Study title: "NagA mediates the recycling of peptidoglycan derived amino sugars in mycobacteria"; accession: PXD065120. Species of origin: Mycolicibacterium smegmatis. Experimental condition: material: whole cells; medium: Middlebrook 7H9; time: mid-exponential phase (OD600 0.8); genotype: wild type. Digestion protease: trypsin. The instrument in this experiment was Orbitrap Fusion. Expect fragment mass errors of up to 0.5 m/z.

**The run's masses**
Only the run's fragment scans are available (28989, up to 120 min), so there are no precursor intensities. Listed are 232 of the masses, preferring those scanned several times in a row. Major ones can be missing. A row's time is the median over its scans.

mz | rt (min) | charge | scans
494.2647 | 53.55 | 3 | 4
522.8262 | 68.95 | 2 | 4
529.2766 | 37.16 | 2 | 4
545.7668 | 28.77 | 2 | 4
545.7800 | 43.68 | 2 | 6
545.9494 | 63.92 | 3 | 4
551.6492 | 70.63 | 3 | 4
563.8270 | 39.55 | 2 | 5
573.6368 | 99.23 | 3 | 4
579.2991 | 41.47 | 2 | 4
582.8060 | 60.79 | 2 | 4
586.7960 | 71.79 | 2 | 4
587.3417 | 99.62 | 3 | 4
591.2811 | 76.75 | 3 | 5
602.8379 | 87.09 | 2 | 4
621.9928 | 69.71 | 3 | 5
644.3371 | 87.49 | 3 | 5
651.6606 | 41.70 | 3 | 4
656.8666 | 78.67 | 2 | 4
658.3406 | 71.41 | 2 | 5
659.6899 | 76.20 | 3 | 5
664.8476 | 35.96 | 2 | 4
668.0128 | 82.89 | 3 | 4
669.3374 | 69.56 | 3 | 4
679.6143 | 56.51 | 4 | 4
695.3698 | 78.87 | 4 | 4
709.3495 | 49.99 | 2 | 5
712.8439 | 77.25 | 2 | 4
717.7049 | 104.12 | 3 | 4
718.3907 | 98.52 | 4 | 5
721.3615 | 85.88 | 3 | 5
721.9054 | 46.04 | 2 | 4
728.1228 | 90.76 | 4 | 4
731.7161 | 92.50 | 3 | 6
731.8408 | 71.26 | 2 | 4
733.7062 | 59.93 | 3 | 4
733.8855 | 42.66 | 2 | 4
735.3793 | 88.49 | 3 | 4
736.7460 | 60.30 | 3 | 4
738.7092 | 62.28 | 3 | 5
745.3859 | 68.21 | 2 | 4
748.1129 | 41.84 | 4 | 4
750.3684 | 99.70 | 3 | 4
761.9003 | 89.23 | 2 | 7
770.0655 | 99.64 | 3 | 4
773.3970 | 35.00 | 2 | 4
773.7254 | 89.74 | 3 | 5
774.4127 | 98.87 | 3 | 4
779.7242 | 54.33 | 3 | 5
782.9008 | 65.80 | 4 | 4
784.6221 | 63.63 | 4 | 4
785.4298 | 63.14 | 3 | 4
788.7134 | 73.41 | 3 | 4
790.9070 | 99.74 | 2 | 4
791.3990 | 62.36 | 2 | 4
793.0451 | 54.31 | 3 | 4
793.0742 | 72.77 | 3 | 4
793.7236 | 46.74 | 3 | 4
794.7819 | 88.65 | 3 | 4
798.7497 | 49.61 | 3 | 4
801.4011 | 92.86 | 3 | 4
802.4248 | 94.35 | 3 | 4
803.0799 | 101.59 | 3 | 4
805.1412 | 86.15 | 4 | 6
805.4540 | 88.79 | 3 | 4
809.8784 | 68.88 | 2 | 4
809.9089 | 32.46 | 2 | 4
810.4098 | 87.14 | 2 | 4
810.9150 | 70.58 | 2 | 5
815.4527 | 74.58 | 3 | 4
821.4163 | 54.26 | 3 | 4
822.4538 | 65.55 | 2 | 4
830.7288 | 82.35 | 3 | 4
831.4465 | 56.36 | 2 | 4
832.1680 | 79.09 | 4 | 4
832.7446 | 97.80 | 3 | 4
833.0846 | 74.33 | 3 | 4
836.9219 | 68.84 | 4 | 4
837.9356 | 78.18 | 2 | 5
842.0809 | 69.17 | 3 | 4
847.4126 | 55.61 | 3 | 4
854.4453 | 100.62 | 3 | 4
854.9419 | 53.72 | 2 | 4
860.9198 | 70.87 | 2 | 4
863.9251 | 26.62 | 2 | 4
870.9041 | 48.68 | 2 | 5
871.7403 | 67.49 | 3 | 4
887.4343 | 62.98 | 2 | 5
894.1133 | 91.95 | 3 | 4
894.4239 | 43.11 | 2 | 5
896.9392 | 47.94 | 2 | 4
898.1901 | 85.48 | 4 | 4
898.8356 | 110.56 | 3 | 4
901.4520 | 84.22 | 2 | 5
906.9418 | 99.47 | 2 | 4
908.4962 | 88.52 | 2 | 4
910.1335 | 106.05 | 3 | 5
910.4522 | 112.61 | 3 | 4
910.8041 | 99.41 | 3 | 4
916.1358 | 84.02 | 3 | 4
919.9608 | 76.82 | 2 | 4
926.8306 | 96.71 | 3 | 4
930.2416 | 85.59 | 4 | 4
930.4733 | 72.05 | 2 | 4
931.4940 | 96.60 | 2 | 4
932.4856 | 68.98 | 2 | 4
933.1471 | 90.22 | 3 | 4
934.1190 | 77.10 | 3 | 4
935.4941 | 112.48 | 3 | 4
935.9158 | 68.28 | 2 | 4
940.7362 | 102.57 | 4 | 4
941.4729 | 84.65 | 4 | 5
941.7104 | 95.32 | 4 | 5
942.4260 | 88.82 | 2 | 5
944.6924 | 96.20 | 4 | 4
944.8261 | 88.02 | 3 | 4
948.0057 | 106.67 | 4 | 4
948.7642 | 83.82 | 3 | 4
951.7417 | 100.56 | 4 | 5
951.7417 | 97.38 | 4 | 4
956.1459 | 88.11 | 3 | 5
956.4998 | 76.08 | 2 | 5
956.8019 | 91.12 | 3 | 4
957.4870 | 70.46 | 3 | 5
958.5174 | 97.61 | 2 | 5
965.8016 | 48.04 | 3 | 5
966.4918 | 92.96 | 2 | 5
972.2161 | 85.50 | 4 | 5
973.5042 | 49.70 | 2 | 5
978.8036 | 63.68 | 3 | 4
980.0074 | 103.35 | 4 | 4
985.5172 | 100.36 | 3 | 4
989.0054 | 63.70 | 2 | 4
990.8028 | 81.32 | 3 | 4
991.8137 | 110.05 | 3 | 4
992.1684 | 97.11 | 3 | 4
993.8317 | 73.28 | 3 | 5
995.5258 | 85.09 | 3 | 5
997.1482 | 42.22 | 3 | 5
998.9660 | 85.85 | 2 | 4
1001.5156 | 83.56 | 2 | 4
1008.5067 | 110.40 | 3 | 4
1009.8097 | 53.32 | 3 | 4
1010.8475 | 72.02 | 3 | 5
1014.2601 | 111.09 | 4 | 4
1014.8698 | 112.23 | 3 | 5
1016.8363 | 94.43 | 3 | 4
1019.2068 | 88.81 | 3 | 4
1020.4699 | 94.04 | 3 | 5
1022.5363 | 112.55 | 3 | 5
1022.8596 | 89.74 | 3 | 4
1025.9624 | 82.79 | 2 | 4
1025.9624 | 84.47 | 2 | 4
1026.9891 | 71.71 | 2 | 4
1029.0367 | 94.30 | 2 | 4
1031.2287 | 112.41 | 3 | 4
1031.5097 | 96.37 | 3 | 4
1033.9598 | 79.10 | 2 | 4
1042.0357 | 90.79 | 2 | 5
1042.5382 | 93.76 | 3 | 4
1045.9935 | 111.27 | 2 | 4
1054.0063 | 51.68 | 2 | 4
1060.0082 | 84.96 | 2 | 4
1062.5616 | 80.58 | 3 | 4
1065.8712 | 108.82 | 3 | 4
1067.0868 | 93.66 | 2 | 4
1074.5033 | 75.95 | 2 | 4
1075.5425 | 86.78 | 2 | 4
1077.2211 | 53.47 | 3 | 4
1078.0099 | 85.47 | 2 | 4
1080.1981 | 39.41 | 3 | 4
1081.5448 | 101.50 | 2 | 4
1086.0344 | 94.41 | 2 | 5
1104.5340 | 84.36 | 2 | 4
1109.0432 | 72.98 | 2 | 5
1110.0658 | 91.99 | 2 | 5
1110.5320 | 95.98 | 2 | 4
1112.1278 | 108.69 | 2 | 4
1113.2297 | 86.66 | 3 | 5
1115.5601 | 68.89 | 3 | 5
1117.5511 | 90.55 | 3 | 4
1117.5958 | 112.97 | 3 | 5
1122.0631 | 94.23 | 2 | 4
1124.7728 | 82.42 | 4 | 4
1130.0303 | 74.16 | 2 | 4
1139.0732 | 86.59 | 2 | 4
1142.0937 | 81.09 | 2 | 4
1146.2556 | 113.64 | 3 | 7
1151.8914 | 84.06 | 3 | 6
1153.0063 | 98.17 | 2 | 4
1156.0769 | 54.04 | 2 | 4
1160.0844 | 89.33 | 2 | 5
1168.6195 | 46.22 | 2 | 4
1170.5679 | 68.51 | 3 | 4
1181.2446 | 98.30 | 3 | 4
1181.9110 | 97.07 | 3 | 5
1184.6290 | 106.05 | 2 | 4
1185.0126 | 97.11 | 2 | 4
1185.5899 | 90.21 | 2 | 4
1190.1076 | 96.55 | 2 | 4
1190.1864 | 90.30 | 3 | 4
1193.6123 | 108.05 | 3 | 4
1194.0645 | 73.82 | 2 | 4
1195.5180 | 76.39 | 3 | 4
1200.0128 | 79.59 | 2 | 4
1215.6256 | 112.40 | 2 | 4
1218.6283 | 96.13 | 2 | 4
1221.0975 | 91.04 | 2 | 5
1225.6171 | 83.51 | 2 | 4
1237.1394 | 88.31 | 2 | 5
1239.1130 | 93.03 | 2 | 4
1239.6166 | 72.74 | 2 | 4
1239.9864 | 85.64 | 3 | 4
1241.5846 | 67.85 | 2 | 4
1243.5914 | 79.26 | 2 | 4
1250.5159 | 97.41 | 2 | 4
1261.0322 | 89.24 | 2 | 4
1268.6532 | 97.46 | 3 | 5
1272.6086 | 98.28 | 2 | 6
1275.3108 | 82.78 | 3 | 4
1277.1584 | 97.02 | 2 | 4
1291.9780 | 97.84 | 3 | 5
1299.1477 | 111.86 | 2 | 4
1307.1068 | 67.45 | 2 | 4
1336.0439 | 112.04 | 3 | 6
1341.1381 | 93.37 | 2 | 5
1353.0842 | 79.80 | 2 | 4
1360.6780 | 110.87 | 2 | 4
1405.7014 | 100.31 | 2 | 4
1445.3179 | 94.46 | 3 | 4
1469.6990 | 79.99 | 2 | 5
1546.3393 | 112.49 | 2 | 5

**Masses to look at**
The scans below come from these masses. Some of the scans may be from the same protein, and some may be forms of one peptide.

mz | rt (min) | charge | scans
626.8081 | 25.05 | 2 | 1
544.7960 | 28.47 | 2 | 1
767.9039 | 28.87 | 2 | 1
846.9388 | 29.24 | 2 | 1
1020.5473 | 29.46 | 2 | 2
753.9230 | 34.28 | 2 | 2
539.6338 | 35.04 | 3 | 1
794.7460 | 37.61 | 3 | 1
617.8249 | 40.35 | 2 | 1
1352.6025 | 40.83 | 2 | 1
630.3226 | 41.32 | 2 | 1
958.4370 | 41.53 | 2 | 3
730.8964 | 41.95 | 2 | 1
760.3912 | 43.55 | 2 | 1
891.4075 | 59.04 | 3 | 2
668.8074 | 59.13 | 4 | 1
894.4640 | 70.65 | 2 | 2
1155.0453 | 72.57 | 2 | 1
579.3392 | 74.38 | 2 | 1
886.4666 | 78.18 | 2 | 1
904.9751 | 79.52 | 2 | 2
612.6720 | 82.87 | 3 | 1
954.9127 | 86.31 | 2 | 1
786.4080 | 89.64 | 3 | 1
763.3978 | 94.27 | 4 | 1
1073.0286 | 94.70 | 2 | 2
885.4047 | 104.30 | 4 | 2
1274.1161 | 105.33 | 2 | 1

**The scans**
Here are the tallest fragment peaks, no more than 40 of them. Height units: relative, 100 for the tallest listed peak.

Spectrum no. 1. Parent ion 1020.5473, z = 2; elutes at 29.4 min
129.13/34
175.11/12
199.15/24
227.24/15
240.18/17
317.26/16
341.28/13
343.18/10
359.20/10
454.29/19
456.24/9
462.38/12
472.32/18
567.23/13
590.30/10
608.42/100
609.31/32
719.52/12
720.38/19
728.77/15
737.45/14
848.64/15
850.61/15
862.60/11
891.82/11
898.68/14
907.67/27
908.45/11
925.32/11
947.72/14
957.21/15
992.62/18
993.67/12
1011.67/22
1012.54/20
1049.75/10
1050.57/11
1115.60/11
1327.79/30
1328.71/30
Peptide call: LIAGTEKPDAGHLEPGHGLK - 99%
Source protein: ABC transporter related protein (MSMEI_3059, I7FLC5)
Peak identities:
y3 317.26
y4 454.29
y6 608.42
y7 737.45
y8 850.61
y11 1115.60
y13 1327.79
y14++ 728.77
b2 227.24
b5 456.24
b17++ 862.60
b19++ 947.72
y1-H2O 129.13
y7-NH3 720.38
y18-H2O++ 898.68
b6-H2O 567.23
a2 199.15
y7-H2O or y14-H2O++ 719.52
y18++ or b9-H2O 907.67
prec-H2O++ 1011.67
y6 iso1 609.31
y13 iso1 1328.71

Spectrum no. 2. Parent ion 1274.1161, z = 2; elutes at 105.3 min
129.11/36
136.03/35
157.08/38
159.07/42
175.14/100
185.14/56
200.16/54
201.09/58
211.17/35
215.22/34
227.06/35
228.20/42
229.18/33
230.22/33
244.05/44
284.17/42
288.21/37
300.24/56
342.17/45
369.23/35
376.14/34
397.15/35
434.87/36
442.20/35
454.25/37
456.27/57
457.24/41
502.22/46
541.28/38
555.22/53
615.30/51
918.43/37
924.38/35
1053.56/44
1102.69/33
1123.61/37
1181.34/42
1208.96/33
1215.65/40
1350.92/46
Peptide call: DSADLLAAYELDKAVYEAAYEAR - 60%
Source protein: Maltokinase (mak, A0R6D9), if the peptide is right
Peak identities:
b5 502.22
b6 615.30
y1-H2O 157.08
y2-H2O 228.20
b2-H2O 185.14
y1 or a2 175.14
imm(Y) 136.03

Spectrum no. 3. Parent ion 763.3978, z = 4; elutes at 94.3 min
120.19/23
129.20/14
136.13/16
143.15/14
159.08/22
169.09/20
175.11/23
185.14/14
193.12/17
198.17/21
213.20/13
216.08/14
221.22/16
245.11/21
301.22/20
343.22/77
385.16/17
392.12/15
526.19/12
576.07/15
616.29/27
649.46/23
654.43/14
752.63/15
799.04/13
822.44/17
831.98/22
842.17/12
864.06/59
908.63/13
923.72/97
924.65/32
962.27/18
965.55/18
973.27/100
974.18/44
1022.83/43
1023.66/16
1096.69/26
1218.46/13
Peptide call: ASGLESADEFVVGSLAGPRPVVLHGFDPAR - 90%
Source protein: Diaminopimelate epimerase (dapF, A0QVY0)
Peak identities:
y1 175.11
y3 343.22
y18++ 923.72
y19++ 973.27
y20++ 1022.83
y23++ 1218.46
b2 159.08
b3 216.08
b7 616.29
b3-H2O 198.17
b20-H2O++ 962.27
a4 301.22
imm(F) 120.19

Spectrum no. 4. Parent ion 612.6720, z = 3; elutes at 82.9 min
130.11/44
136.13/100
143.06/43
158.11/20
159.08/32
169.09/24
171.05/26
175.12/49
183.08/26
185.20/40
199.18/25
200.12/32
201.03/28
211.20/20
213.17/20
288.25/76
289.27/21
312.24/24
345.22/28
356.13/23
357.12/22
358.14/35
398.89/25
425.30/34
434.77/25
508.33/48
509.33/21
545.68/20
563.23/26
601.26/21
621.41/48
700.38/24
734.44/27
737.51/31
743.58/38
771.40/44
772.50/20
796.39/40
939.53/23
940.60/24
Peptide call: TLRDDVAPAYLLYVAR - 99%
Source protein: TetR family protein regulatory protein (MSMEG_1305, A0QS07)
Peak identities:
y1 175.12
y3 345.22
y4 508.33
y5 621.41
y6 734.44
b5 601.26
b6 700.38
b7 771.40
b8++ 434.77
b9 939.53
b14++ 796.39
y1-NH3 158.11
b13-H2O++ 737.51
imm(Y) 136.13
y4 iso1 509.33
b7 iso1 772.50

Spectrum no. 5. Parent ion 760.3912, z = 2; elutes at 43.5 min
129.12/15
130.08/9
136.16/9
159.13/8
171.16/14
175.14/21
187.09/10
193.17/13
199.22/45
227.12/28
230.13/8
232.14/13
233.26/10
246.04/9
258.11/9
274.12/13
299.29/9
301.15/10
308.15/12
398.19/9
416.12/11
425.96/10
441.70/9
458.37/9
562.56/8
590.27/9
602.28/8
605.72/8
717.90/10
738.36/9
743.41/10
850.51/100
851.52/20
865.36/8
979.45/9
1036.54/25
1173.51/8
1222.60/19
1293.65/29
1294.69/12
Peptide call: ILAGEGEPYAGSVTR - 99%
Source protein: ABC transporter related protein (MSMEI_3059, I7FLC5)
Peak identities:
y1 175.14
y6 590.27
y8 850.51
y8++ 425.96
y9 979.45
y10 1036.54
y12 1222.60
y13 1293.65
b2 227.12
y2-H2O 258.11
a2 199.22
imm(Y) 136.16
y8 iso1 851.52
y13 iso1 1294.69

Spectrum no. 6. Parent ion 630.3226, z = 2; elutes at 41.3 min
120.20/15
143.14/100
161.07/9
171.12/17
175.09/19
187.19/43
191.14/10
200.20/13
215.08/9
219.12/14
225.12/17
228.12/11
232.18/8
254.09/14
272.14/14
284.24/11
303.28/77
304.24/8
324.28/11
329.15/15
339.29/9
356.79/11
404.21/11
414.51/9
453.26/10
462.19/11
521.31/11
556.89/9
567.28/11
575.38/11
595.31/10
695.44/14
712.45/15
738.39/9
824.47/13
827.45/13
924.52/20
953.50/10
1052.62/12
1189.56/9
Peptide call: FATLDHLTEGR - 99%
Source protein: Xenobiotic compound monooxygenase, DszA family (MSMEI_1999, I7FA90)
Peak identities:
y1 175.09
y2 232.18
y4 462.19
y5 575.38
y6 712.45
y6++ 356.79
y7 827.45
y7++ 414.51
y9++ 521.31
y10++ 556.89
b2 219.12
y2-NH3 215.08
y6-NH3 695.44
a2 191.14

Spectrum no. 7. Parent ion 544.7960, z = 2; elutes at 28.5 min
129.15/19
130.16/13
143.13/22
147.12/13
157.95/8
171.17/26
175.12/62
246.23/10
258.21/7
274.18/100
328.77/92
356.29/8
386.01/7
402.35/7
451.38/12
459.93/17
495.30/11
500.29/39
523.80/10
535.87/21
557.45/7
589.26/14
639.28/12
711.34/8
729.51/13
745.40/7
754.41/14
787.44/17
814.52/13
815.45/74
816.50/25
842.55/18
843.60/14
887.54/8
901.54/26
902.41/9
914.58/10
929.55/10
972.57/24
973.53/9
Peptide call: VAFDRPEVR - 99%
Source protein: 1,4-dihydroxy-2-naphthoyl-CoA synthase (menB, A0QRD3)
Peak identities:
y1 175.12
y2 274.18
y4 500.29
y5++ 328.77
y7++ 459.93
y8++ 495.30
b2 171.17
b5 589.26
b7 815.45
b8 914.58
y6-NH3 754.41
y7-NH3 901.54
y8-NH3 972.57
a2 143.13
a7 787.44
prec-H2O++ 535.87
b7 iso1 816.50
y7-NH3 iso1 902.41
y8-NH3 iso1 973.53

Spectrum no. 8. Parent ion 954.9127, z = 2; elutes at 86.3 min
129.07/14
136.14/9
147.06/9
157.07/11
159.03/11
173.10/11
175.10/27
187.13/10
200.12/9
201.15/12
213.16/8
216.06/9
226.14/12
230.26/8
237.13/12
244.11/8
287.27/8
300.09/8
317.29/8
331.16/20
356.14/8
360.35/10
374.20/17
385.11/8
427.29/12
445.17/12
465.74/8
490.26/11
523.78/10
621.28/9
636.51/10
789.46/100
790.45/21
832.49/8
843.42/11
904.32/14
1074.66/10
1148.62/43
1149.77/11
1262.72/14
Peptide call: SSQAASDNPFDPAMWER - 99%
Source protein: 1,4-dihydroxy-2-naphthoyl-CoA synthase (menB, A0QRD3)
Peak identities:
y3 490.26
y4 621.28
y6 789.46
y7 904.32
y9 1148.62
y10 1262.72
b4 374.20
b5 445.17
y2-NH3 287.27
b4-H2O 356.14
b5-H2O 427.29
a2 147.06
b2-H2O or y1-H2O 157.07
b2 or y1 175.10
imm(W) 159.03
y6 iso1 790.45
y9 iso1 1149.77

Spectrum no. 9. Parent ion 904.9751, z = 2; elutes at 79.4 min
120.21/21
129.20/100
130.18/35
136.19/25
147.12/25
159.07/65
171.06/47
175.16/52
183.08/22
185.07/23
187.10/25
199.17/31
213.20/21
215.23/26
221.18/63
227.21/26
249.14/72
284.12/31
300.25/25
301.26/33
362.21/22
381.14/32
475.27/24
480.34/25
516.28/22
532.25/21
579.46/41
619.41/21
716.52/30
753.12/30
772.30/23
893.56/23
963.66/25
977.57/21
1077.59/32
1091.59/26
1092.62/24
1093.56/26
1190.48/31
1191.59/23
Peptide call: TFITNGPDADVVVVYAK - 90%
Source protein: Acyl-CoA dehydrogenase (MSMEG_3783, A0QYT7)
Peak identities:
y1 147.12
y3 381.14
y4 480.34
y5 579.46
y9 963.66
b2 249.14
b3 362.21
y1-H2O 129.20
a2 221.18
imm(F) 120.21
imm(Y) 136.19

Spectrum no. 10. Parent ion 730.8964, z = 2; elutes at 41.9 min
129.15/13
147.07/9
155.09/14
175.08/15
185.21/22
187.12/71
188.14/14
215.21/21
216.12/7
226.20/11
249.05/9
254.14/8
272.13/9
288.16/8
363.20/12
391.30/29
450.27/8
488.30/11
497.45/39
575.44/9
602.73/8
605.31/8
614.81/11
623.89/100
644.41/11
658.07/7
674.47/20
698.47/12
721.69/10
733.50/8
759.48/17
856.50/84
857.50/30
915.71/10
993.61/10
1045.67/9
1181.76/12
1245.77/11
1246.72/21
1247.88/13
Peptide call: ITPGVHPDIELNR - 99%
Source protein: Maltokinase (mak, A0R6D9)
Peak identities:
y1 175.08
y5 644.41
y6 759.48
y7 856.50
y8 993.61
y8++ 497.45
y10++ 575.44
y11 1246.72
y11++ 623.89
b2 215.21
b6 605.31
y2-NH3 272.13
y8-H2O++ 488.30
b5-H2O 450.27
a2 187.12
y12++ or a7 674.47
y7 iso1 857.50
y11 iso1 1247.88

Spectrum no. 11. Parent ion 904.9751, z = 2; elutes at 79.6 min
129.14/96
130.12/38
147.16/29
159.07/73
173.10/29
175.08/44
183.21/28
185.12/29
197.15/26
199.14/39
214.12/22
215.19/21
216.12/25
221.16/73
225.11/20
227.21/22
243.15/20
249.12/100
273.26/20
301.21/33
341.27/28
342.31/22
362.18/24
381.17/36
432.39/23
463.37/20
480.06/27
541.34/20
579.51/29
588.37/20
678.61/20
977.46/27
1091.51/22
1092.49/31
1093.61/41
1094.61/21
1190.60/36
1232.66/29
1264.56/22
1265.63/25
Same precursor as scan 9 and at about the same time. Shared peaks include that scan's b2, b3, y1 and y3.
Peptide call: TFITNGPDADVVVVYAK - 99%
Source protein: Acyl-CoA dehydrogenase (MSMEG_3783, A0QYT7)
Peak identities:
y1 147.16
y3 381.17
y6 678.61
y11++ 588.37
y12 1232.66
b2 249.12
b3 362.18
b4 463.37
y1-H2O 129.14
a2 221.16
y11-H2O++ or y5 579.51

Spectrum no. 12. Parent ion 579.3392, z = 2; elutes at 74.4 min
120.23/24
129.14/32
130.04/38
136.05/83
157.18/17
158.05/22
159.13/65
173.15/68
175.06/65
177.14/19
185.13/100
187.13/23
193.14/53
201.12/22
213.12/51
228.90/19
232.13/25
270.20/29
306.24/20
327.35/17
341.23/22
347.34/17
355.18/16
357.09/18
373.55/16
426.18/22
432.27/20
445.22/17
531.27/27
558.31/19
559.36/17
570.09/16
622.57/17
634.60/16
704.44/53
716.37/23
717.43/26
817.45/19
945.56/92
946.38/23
Peptide call: VLGAIGVIEMR - 99%
Source protein: Adenosylmethionine-8-amino-7-oxononanoate aminotransferase (bioA, I7FDI4)
Peak identities:
y1 175.06
y2 306.24
y6 704.44
y7 817.45
y9 945.56
b2 213.12
b3 270.20
b4 341.23
y1-H2O 157.18
y1-NH3 158.05
y4-NH3 531.27
a2 185.13
y9 iso1 946.38

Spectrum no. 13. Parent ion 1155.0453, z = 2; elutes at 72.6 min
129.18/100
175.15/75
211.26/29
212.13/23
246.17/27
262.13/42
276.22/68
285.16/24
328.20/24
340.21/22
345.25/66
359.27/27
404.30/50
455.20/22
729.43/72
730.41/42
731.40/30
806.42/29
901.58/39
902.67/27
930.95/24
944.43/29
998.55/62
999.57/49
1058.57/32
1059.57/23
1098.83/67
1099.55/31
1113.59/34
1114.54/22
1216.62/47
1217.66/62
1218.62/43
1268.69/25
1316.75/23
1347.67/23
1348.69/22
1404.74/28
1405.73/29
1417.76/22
Peptide call: FKQTDADVGSFDGGFGSAYLAR - 99%
Source protein: 1,4-dihydroxy-2-naphthoyl-CoA synthase (menB, A0QRD3)
Peak identities:
y1 175.15
y2 246.17
y3 359.27
y10 998.55
y11 1113.59
y13 1347.67
y14 1404.74
b2 276.22
b3 404.30
b7 806.42
b9-H2O or y19-H2O++ 944.43
y10 iso1 999.57
y11 iso1 1114.54
y13 iso1 1348.69
y14 iso1 1405.73

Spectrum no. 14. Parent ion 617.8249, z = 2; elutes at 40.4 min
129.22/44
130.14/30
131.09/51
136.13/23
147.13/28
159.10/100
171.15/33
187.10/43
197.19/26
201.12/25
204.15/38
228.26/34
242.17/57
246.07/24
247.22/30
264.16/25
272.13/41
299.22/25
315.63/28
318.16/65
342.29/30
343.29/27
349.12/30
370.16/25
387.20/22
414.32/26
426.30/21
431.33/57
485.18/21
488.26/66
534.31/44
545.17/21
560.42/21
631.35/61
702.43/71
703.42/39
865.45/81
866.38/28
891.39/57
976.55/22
Peptide call: AGLQYAAEINGK - 99%
Source protein: 1,4-dihydroxy-2-naphthoyl-CoA synthase (menB, A0QRD3)
Peak identities:
y1 147.13
y2 204.15
y3 318.16
y4 431.33
y5 560.42
y6 631.35
y7 702.43
y8 865.45
b3 242.17
b4 370.16
y4-NH3 414.32
y9-NH3 976.55
a4 342.29
b2 or y1-H2O 129.22
imm(Y) 136.13
y7 iso1 703.42
y8 iso1 866.38

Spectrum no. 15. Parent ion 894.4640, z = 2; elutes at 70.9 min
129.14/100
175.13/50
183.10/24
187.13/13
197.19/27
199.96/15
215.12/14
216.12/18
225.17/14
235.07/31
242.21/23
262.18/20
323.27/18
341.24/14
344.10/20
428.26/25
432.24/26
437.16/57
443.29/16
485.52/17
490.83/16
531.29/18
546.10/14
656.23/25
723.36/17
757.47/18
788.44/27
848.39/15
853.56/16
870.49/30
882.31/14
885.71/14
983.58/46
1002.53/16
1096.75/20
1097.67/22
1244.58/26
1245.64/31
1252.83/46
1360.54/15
Peptide call: M[Oxidation]SSDVGVILLTGNGPSPK - 99%
Source protein: 1,4-dihydroxy-2-naphthoyl-CoA synthase (menB, A0QRD3)
Peak identities:
y4 428.26
y7 656.23
y8 757.47
y9 870.49
y10 983.58
y11 1096.75
y13 1252.83
b2 235.07
b4 437.16
y1-H2O 129.14
y9-NH3 853.56
prec-H2O++ 885.71

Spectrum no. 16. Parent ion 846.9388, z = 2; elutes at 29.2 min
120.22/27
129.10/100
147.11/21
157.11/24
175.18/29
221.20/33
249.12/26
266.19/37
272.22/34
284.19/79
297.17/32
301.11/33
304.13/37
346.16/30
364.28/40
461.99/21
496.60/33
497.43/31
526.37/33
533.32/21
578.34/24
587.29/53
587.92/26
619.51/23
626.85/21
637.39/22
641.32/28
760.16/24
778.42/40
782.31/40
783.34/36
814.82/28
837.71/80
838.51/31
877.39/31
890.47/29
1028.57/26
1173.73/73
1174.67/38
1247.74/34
Peptide call: GVFTDPAKVHDIEHK - 99%
Source protein: Xenobiotic compound monooxygenase, DszA family (MSMEI_1999, I7FA90)
Peak identities:
y1 147.11
y2 284.19
y4 526.37
y5 641.32
y6 778.42
y7 877.39
y10 1173.73
y10++ 587.29
b2 157.11
b3 304.13
y2-H2O 266.19
y10-H2O++ 578.34
a2 129.10
prec-H2O++ 837.71
imm(F) 120.22
y10 iso1 1174.67

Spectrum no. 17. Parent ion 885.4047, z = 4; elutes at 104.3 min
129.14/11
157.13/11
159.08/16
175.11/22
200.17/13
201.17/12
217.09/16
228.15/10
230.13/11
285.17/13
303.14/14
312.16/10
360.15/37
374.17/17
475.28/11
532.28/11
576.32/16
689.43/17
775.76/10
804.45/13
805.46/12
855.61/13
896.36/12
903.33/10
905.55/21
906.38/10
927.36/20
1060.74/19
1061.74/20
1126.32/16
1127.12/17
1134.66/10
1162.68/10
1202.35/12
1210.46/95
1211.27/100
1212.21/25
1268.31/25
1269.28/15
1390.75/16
Peptide call: SSQAASDNPFDPAMWERVPGFDDLTDITYHR - 99%
Source protein: 1,4-dihydroxy-2-naphthoyl-CoA synthase (menB, A0QRD3)
Peak identities:
y2 312.16
y3 475.28
y4 576.32
y5 689.43
y6 804.45
y7 905.55
y15++ 903.33
y17++ 1060.74
y18++ 1126.32
y20++ 1210.46
b3 303.14
b4 374.17
b6 532.28
b3-H2O 285.17
b2-H2O or y1-H2O 157.13
y1 or b2 175.11
imm(W) 159.08
y7 iso1 906.38

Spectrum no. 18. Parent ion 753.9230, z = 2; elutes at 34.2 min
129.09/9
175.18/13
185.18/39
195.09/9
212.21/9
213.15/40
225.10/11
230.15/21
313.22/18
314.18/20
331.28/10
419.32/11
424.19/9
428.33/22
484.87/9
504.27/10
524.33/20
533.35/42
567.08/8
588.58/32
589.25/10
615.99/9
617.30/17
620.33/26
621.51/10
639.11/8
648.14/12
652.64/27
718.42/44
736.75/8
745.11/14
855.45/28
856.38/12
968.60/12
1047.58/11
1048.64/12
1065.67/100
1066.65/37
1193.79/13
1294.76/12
Peptide call: VLTQPLHTLSGGQR - 99%
Source protein: ABC transporter related protein (MSMEI_3059, I7FLC5)
Peak identities:
y1 175.18
y5 504.27
y6 617.30
y7 718.42
y8 855.45
y8++ 428.33
y9 968.60
y9++ 484.87
y10 1065.67
y10++ 533.35
y11 1193.79
y12 1294.76
y12++ 648.14
b2 213.15
b3 314.18
b6 652.64
y8-H2O++ 419.32
y10-H2O 1047.58
y10-NH3 1048.64
y10-H2O++ 524.33
y11-H2O++ 588.58
y12-H2O++ 639.11
b2-H2O 195.09
b4-H2O 424.19
a2 185.18
prec-H2O++ 745.11
y8 iso1 856.38
y10 iso1 1066.65

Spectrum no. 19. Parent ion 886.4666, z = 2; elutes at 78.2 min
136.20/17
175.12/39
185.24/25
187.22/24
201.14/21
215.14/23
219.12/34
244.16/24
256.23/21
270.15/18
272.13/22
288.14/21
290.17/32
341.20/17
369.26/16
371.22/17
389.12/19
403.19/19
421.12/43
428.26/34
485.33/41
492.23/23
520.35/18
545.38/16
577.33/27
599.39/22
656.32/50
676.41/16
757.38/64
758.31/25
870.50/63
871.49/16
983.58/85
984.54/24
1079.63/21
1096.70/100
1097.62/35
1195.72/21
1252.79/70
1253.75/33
Against scan 15, the neutral mass is about 15.99 Da lighter. Recurring here: that scan's y4, y7, y8, y9, y10, y11 and y13. Moved by the same mass: scan 15's b2 to 219.12, b4 to 421.12.
Peptide call: MSSDVGVILLTGNGPSPK - 99%
Source protein: 1,4-dihydroxy-2-naphthoyl-CoA synthase (menB, A0QRD3)
Peak identities:
y2 244.16
y4 428.26
y5 485.33
y6 599.39
y7 656.32
y8 757.38
y9 870.50
y10 983.58
y11 1096.70
y12 1195.72
y13 1252.79
b2 219.12
b4 421.12
b5 520.35
b6 577.33
y11-NH3 1079.63
b2-H2O 201.14
b3-H2O 288.14
b4-H2O 403.19
a5 492.23
b7 or y14++ 676.41
y8 iso1 758.31
y9 iso1 871.49
y10 iso1 984.54
y11 iso1 1097.62
y13 iso1 1253.75

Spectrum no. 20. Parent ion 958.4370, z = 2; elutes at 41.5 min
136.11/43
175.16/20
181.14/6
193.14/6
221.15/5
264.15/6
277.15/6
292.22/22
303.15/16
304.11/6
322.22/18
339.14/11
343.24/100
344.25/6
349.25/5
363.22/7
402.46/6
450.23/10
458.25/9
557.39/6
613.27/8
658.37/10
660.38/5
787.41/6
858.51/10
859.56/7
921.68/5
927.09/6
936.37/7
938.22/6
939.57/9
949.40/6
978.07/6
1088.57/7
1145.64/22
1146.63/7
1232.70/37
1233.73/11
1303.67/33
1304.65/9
Peptide call: TGYQYASGETAETVDPAR - 99%
Source protein: 1,4-dihydroxy-2-naphthoyl-CoA synthase (menB, A0QRD3)
Peak identities:
y1 175.16
y3 343.24
y4 458.25
y5 557.39
y6 658.37
y7 787.41
y8 858.51
y10 1088.57
y11 1145.64
y12 1232.70
y13 1303.67
b3 322.22
b4 450.23
b5 613.27
b9-H2O 939.57
prec-H2O++ 949.40
imm(Y) 136.11
y8 iso1 859.56
y11 iso1 1146.63
y12 iso1 1233.73
y13 iso1 1304.65

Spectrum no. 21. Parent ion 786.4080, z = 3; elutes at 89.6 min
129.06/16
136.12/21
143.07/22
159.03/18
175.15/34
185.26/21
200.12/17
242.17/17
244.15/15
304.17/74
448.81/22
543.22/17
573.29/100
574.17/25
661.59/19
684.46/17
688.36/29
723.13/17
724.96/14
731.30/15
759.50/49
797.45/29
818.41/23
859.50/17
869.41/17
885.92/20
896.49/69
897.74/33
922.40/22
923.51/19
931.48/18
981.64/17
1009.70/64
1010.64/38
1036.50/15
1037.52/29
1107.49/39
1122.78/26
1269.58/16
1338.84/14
Peptide call: LRDGLELVLLQANYADGPDER - 99%
Source protein: Maltokinase (mak, A0R6D9)
Peak identities:
y1 175.15
y2 304.17
y5 573.29
y6 688.36
y7 759.50
y8 922.40
y9 1036.50
y10 1107.49
y13++ 731.30
b6 684.46
b7 797.45
b8 896.49
b8++ 448.81
b9 1009.70
b12++ 661.59
a2 242.17
a9 981.64
y20++ or b10 1122.78
imm(Y) 136.12
y5 iso1 574.17
b9 iso1 1010.64

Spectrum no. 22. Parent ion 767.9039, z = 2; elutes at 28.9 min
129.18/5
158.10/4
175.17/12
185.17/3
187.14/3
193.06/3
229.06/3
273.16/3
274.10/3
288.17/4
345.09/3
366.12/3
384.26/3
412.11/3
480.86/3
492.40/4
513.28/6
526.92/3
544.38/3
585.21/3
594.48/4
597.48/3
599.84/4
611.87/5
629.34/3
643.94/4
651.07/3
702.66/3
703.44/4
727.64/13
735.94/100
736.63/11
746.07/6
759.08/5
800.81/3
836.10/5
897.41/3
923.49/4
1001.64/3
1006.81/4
Peptide call: NRELVSATTAM[Oxidation]AVR - 99%
Source protein: Maltokinase (mak, A0R6D9)
Peak identities:
y1 175.17
y2 274.10
y3 345.09
y4 492.40
y9 923.49
b4 513.28
y1-NH3 158.10
b5-H2O 594.48
prec-H2O++ 759.08

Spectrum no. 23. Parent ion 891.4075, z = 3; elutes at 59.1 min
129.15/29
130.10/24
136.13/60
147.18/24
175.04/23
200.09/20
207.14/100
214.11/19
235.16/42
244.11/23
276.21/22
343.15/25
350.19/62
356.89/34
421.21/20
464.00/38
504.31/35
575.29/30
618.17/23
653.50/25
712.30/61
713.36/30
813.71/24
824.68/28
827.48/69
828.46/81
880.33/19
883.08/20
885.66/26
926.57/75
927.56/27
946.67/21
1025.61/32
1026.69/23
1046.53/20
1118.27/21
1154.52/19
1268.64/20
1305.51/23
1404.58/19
Peptide call: AYDAQTMHQMGAVNEVVDHADLEK - 99%
Source protein: 1,4-dihydroxy-2-naphthoyl-CoA synthase (menB, A0QRD3)
Peak identities:
y1 147.18
y2 276.21
y4 504.31
y5 575.29
y6 712.30
y6++ 356.89
y7 827.48
y8 926.57
y8++ 464.00
y9 1025.61
y10 1154.52
y11 1268.64
y17++ 946.67
b2 235.16
b3 350.19
b4 421.21
b9 1046.53
b11++ 618.17
b12 1305.51
b12++ 653.50
b13 1404.58
b15++ 824.68
y1-H2O 129.15
a2 207.14
y22+++ or y15++ 813.71
prec-H2O+++ 885.66
imm(Y) 136.13
y6 iso1 713.36
y8 iso1 927.56
y9 iso1 1026.69

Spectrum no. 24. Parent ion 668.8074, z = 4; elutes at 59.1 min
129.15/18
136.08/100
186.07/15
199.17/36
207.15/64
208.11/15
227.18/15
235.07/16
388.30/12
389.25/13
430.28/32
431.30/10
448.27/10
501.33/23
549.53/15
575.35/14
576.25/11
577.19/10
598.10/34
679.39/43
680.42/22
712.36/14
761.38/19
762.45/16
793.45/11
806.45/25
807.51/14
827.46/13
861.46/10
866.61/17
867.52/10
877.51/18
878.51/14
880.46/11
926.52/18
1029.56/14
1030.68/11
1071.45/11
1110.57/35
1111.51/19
The same neutral mass as scan 23, at another charge and at about the same time. The peaks in common include that scan's b2, y5, y6, y7 and y8.
Peptide call: AYDAQTMHQMGAVNEVVDHADLEK - 90%
Source protein: 1,4-dihydroxy-2-naphthoyl-CoA synthase (menB, A0QRD3)
Peak identities:
y3 389.25
y5 575.35
y6 712.36
y7 827.46
y8 926.52
b2 235.07
y1-H2O 129.15
a2 207.15
imm(Y) 136.08

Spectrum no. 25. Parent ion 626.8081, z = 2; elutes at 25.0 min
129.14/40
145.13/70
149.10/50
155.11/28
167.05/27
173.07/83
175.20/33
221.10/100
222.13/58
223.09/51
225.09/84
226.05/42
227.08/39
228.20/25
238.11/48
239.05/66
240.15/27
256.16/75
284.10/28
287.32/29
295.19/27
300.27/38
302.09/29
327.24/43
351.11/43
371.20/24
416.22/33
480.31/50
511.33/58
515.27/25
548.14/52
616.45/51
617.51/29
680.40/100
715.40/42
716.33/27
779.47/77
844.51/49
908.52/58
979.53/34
Peptide call: ATTAEVTVEM[Oxidation]GK - 99%
Source protein: Diaminopimelate epimerase (dapF, A0QVY0)
Peak identities:
y3 351.11
y4 480.31
y6 680.40
y7 779.47
y8 908.52
y9 979.53
b2 173.07
y1-H2O 129.14
b2-H2O 155.11
b3-H2O 256.16
b4-H2O 327.24
a2 145.13

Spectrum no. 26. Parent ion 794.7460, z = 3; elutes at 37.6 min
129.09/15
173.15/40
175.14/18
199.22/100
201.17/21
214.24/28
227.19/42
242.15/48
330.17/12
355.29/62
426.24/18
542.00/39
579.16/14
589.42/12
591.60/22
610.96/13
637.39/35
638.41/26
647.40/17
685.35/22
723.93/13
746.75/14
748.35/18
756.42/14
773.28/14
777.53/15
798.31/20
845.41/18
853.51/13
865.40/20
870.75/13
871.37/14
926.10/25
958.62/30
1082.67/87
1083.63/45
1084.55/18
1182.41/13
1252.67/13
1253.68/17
Peptide call: IIQISSM[Oxidation]GGQVAVPTHSAYHAAK - 90%
Source protein: Short-chain dehydrogenase/reductase SDR (MSMEI_3370, I7FM94)
Peak identities:
y4 426.24
y5 589.42
y10 1082.67
y10++ 542.00
y11++ 591.60
y12 1252.67
y17++ 871.37
b2 227.19
b3 355.29
y1-H2O 129.09
y2-NH3 201.17
a2 199.22
y10 iso1 1083.63

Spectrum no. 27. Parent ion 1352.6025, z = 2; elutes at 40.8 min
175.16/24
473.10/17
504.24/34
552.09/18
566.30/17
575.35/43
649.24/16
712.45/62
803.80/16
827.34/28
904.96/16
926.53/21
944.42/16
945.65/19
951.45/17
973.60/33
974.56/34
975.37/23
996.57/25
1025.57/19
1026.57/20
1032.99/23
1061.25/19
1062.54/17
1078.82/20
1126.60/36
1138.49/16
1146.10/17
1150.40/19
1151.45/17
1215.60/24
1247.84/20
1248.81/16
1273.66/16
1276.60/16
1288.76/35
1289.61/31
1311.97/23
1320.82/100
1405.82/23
Against scan 23, this peptide measures about 31.99 Da heavier. Recurring here: that scan's y4, y5, y6, y7, y8 and y9.
Peptide call: AYDAQTM[Oxidation]HQM[Oxidation]GAVNEVVDHADLEK - 90%
Source protein: 1,4-dihydroxy-2-naphthoyl-CoA synthase (menB, A0QRD3)
Peak identities:
y4 504.24
y5 575.35
y6 712.45
y7 827.34
y8 926.53
y9 1025.57
y19++ 1078.82
b9 1062.54
y17-H2O++ 945.65

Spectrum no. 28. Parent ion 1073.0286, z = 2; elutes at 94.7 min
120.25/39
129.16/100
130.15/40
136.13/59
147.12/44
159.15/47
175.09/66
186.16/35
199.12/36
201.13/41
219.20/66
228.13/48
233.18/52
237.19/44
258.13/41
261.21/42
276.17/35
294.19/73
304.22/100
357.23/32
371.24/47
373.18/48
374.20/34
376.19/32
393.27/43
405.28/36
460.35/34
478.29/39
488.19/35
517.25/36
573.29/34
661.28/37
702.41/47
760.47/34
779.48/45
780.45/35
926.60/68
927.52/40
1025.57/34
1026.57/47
Peptide call: VFGAEQSNTSVVFGEDAIFK - 90%
Source protein: Maltokinase (mak, A0R6D9)
Peak identities:
y1 147.12
y2 294.19
y4 478.29
y7 779.48
y8 926.60
y9 1025.57
b3 304.22
y1-H2O 129.16
y4-H2O 460.35
b4-H2O 357.23
a2 219.20
a3 276.17
imm(F) 120.25
y8 iso1 927.52

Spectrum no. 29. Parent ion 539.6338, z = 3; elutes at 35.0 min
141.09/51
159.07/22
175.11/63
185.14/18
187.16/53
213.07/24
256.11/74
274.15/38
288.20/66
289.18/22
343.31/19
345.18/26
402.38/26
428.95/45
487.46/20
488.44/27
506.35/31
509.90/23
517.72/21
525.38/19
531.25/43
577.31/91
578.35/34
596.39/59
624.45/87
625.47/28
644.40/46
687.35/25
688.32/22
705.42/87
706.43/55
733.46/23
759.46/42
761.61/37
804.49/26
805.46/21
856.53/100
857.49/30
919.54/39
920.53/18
Compared with scan 10, this peptide measures about 156.10 Da heavier. The peaks in common include scan 10's y1, y5, y6 and y7. Moved by the same mass: that scan's b6 to 761.61 (b7 here).
Peptide call: RITPGVHPDIELNR - 99%
Source protein: Maltokinase (mak, A0R6D9)
Peak identities:
y1 175.11
y2 289.18
y3 402.38
y4 531.25
y5 644.40
y6 759.46
y7 856.53
y7++ 428.95
b5 525.38
b6 624.45
b7 761.61
b9++ 487.46
y8-H2O++ 488.44
a3 343.31
b6 iso1 625.47
y7 iso1 857.49

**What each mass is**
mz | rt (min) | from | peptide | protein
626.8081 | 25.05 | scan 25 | ATTAEVTVEM[Oxidation]GK | dapF
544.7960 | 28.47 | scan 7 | VAFDRPEVR | menB
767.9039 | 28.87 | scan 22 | NRELVSATTAM[Oxidation]AVR | mak
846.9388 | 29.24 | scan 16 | GVFTDPAKVHDIEHK | Xenobiotic compound monooxygenase, DszA family (I7FA90)
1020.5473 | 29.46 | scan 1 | LIAGTEKPDAGHLEPGHGLK | ABC transporter related protein (I7FLC5)
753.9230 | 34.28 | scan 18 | VLTQPLHTLSGGQR | ABC transporter related protein (I7FLC5)
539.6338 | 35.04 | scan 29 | RITPGVHPDIELNR | mak
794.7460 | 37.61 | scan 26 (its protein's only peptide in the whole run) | IIQISSM[Oxidation]GGQVAVPTHSAYHAAK | Short-chain dehydrogenase/reductase SDR (I7FM94) (rests on one peptide)
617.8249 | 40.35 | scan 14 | AGLQYAAEINGK | menB
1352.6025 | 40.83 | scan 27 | AYDAQTM[Oxidation]HQM[Oxidation]GAVNEVVDHADLEK | menB
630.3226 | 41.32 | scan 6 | FATLDHLTEGR | Xenobiotic compound monooxygenase, DszA family (I7FA90)
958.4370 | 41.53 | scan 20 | TGYQYASGETAETVDPAR | menB
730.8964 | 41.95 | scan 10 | ITPGVHPDIELNR | mak
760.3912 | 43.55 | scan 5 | ILAGEGEPYAGSVTR | ABC transporter related protein (I7FLC5)
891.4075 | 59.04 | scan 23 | AYDAQTMHQMGAVNEVVDHADLEK | menB
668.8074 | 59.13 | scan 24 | AYDAQTMHQMGAVNEVVDHADLEK | menB
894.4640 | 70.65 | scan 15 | M[Oxidation]SSDVGVILLTGNGPSPK | menB
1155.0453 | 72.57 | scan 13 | FKQTDADVGSFDGGFGSAYLAR | menB
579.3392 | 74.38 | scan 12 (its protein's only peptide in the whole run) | VLGAIGVIEMR | bioA (rests on one peptide)
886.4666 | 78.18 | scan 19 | MSSDVGVILLTGNGPSPK | menB
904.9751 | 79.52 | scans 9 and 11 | TFITNGPDADVVVVYAK | Acyl-CoA dehydrogenase (A0QYT7)
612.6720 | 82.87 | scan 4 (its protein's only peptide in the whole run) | TLRDDVAPAYLLYVAR | TetR family protein regulatory protein (A0QS07) (rests on one peptide)
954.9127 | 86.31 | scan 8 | SSQAASDNPFDPAMWER | menB
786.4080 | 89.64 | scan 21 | LRDGLELVLLQANYADGPDER | mak
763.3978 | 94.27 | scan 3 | ASGLESADEFVVGSLAGPRPVVLHGFDPAR | dapF
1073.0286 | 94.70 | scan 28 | VFGAEQSNTSVVFGEDAIFK | mak
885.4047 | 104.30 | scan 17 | SSQAASDNPFDPAMWERVPGFDDLTDITYHR | menB
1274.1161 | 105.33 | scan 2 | DSADLLAAYELDKAVYEAAYEAR (uncertain) | mak, if the peptide is right

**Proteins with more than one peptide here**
- Scans 1, 5 and 18: 3 peptides of ABC transporter related protein (MSMEI_3059, I7FLC5). These scans cover residues 48-62, 154-167 and 380-399 of its 542 residues.
- Scans 3 and 25: 2 peptides of Diaminopimelate epimerase (dapF, A0QVY0). These scans cover residues 100-141 of its 291 residues.
- Scans 6 and 16: 2 peptides of Xenobiotic compound monooxygenase, DszA family (MSMEI_1999, I7FA90). These scans cover residues 118-128 and 187-201 of its 454 residues.
- Scans 7, 8, 13, 14, 15, 17, 19, 20, 23, 24 and 27: 8 peptides of 1,4-dihydroxy-2-naphthoyl-CoA synthase (menB, A0QRD3). These scans cover residues 2-32, 45-53, 73-90, 108-125, 176-197 and 213-248 of its 309 residues.
- Scans 10, 21, 22, 28 and 29: 5 peptides of Maltokinase (mak, A0R6D9). These scans cover residues 19-53, 126-145 and 149-162 of its 441 residues. Scan 2 may belong here too.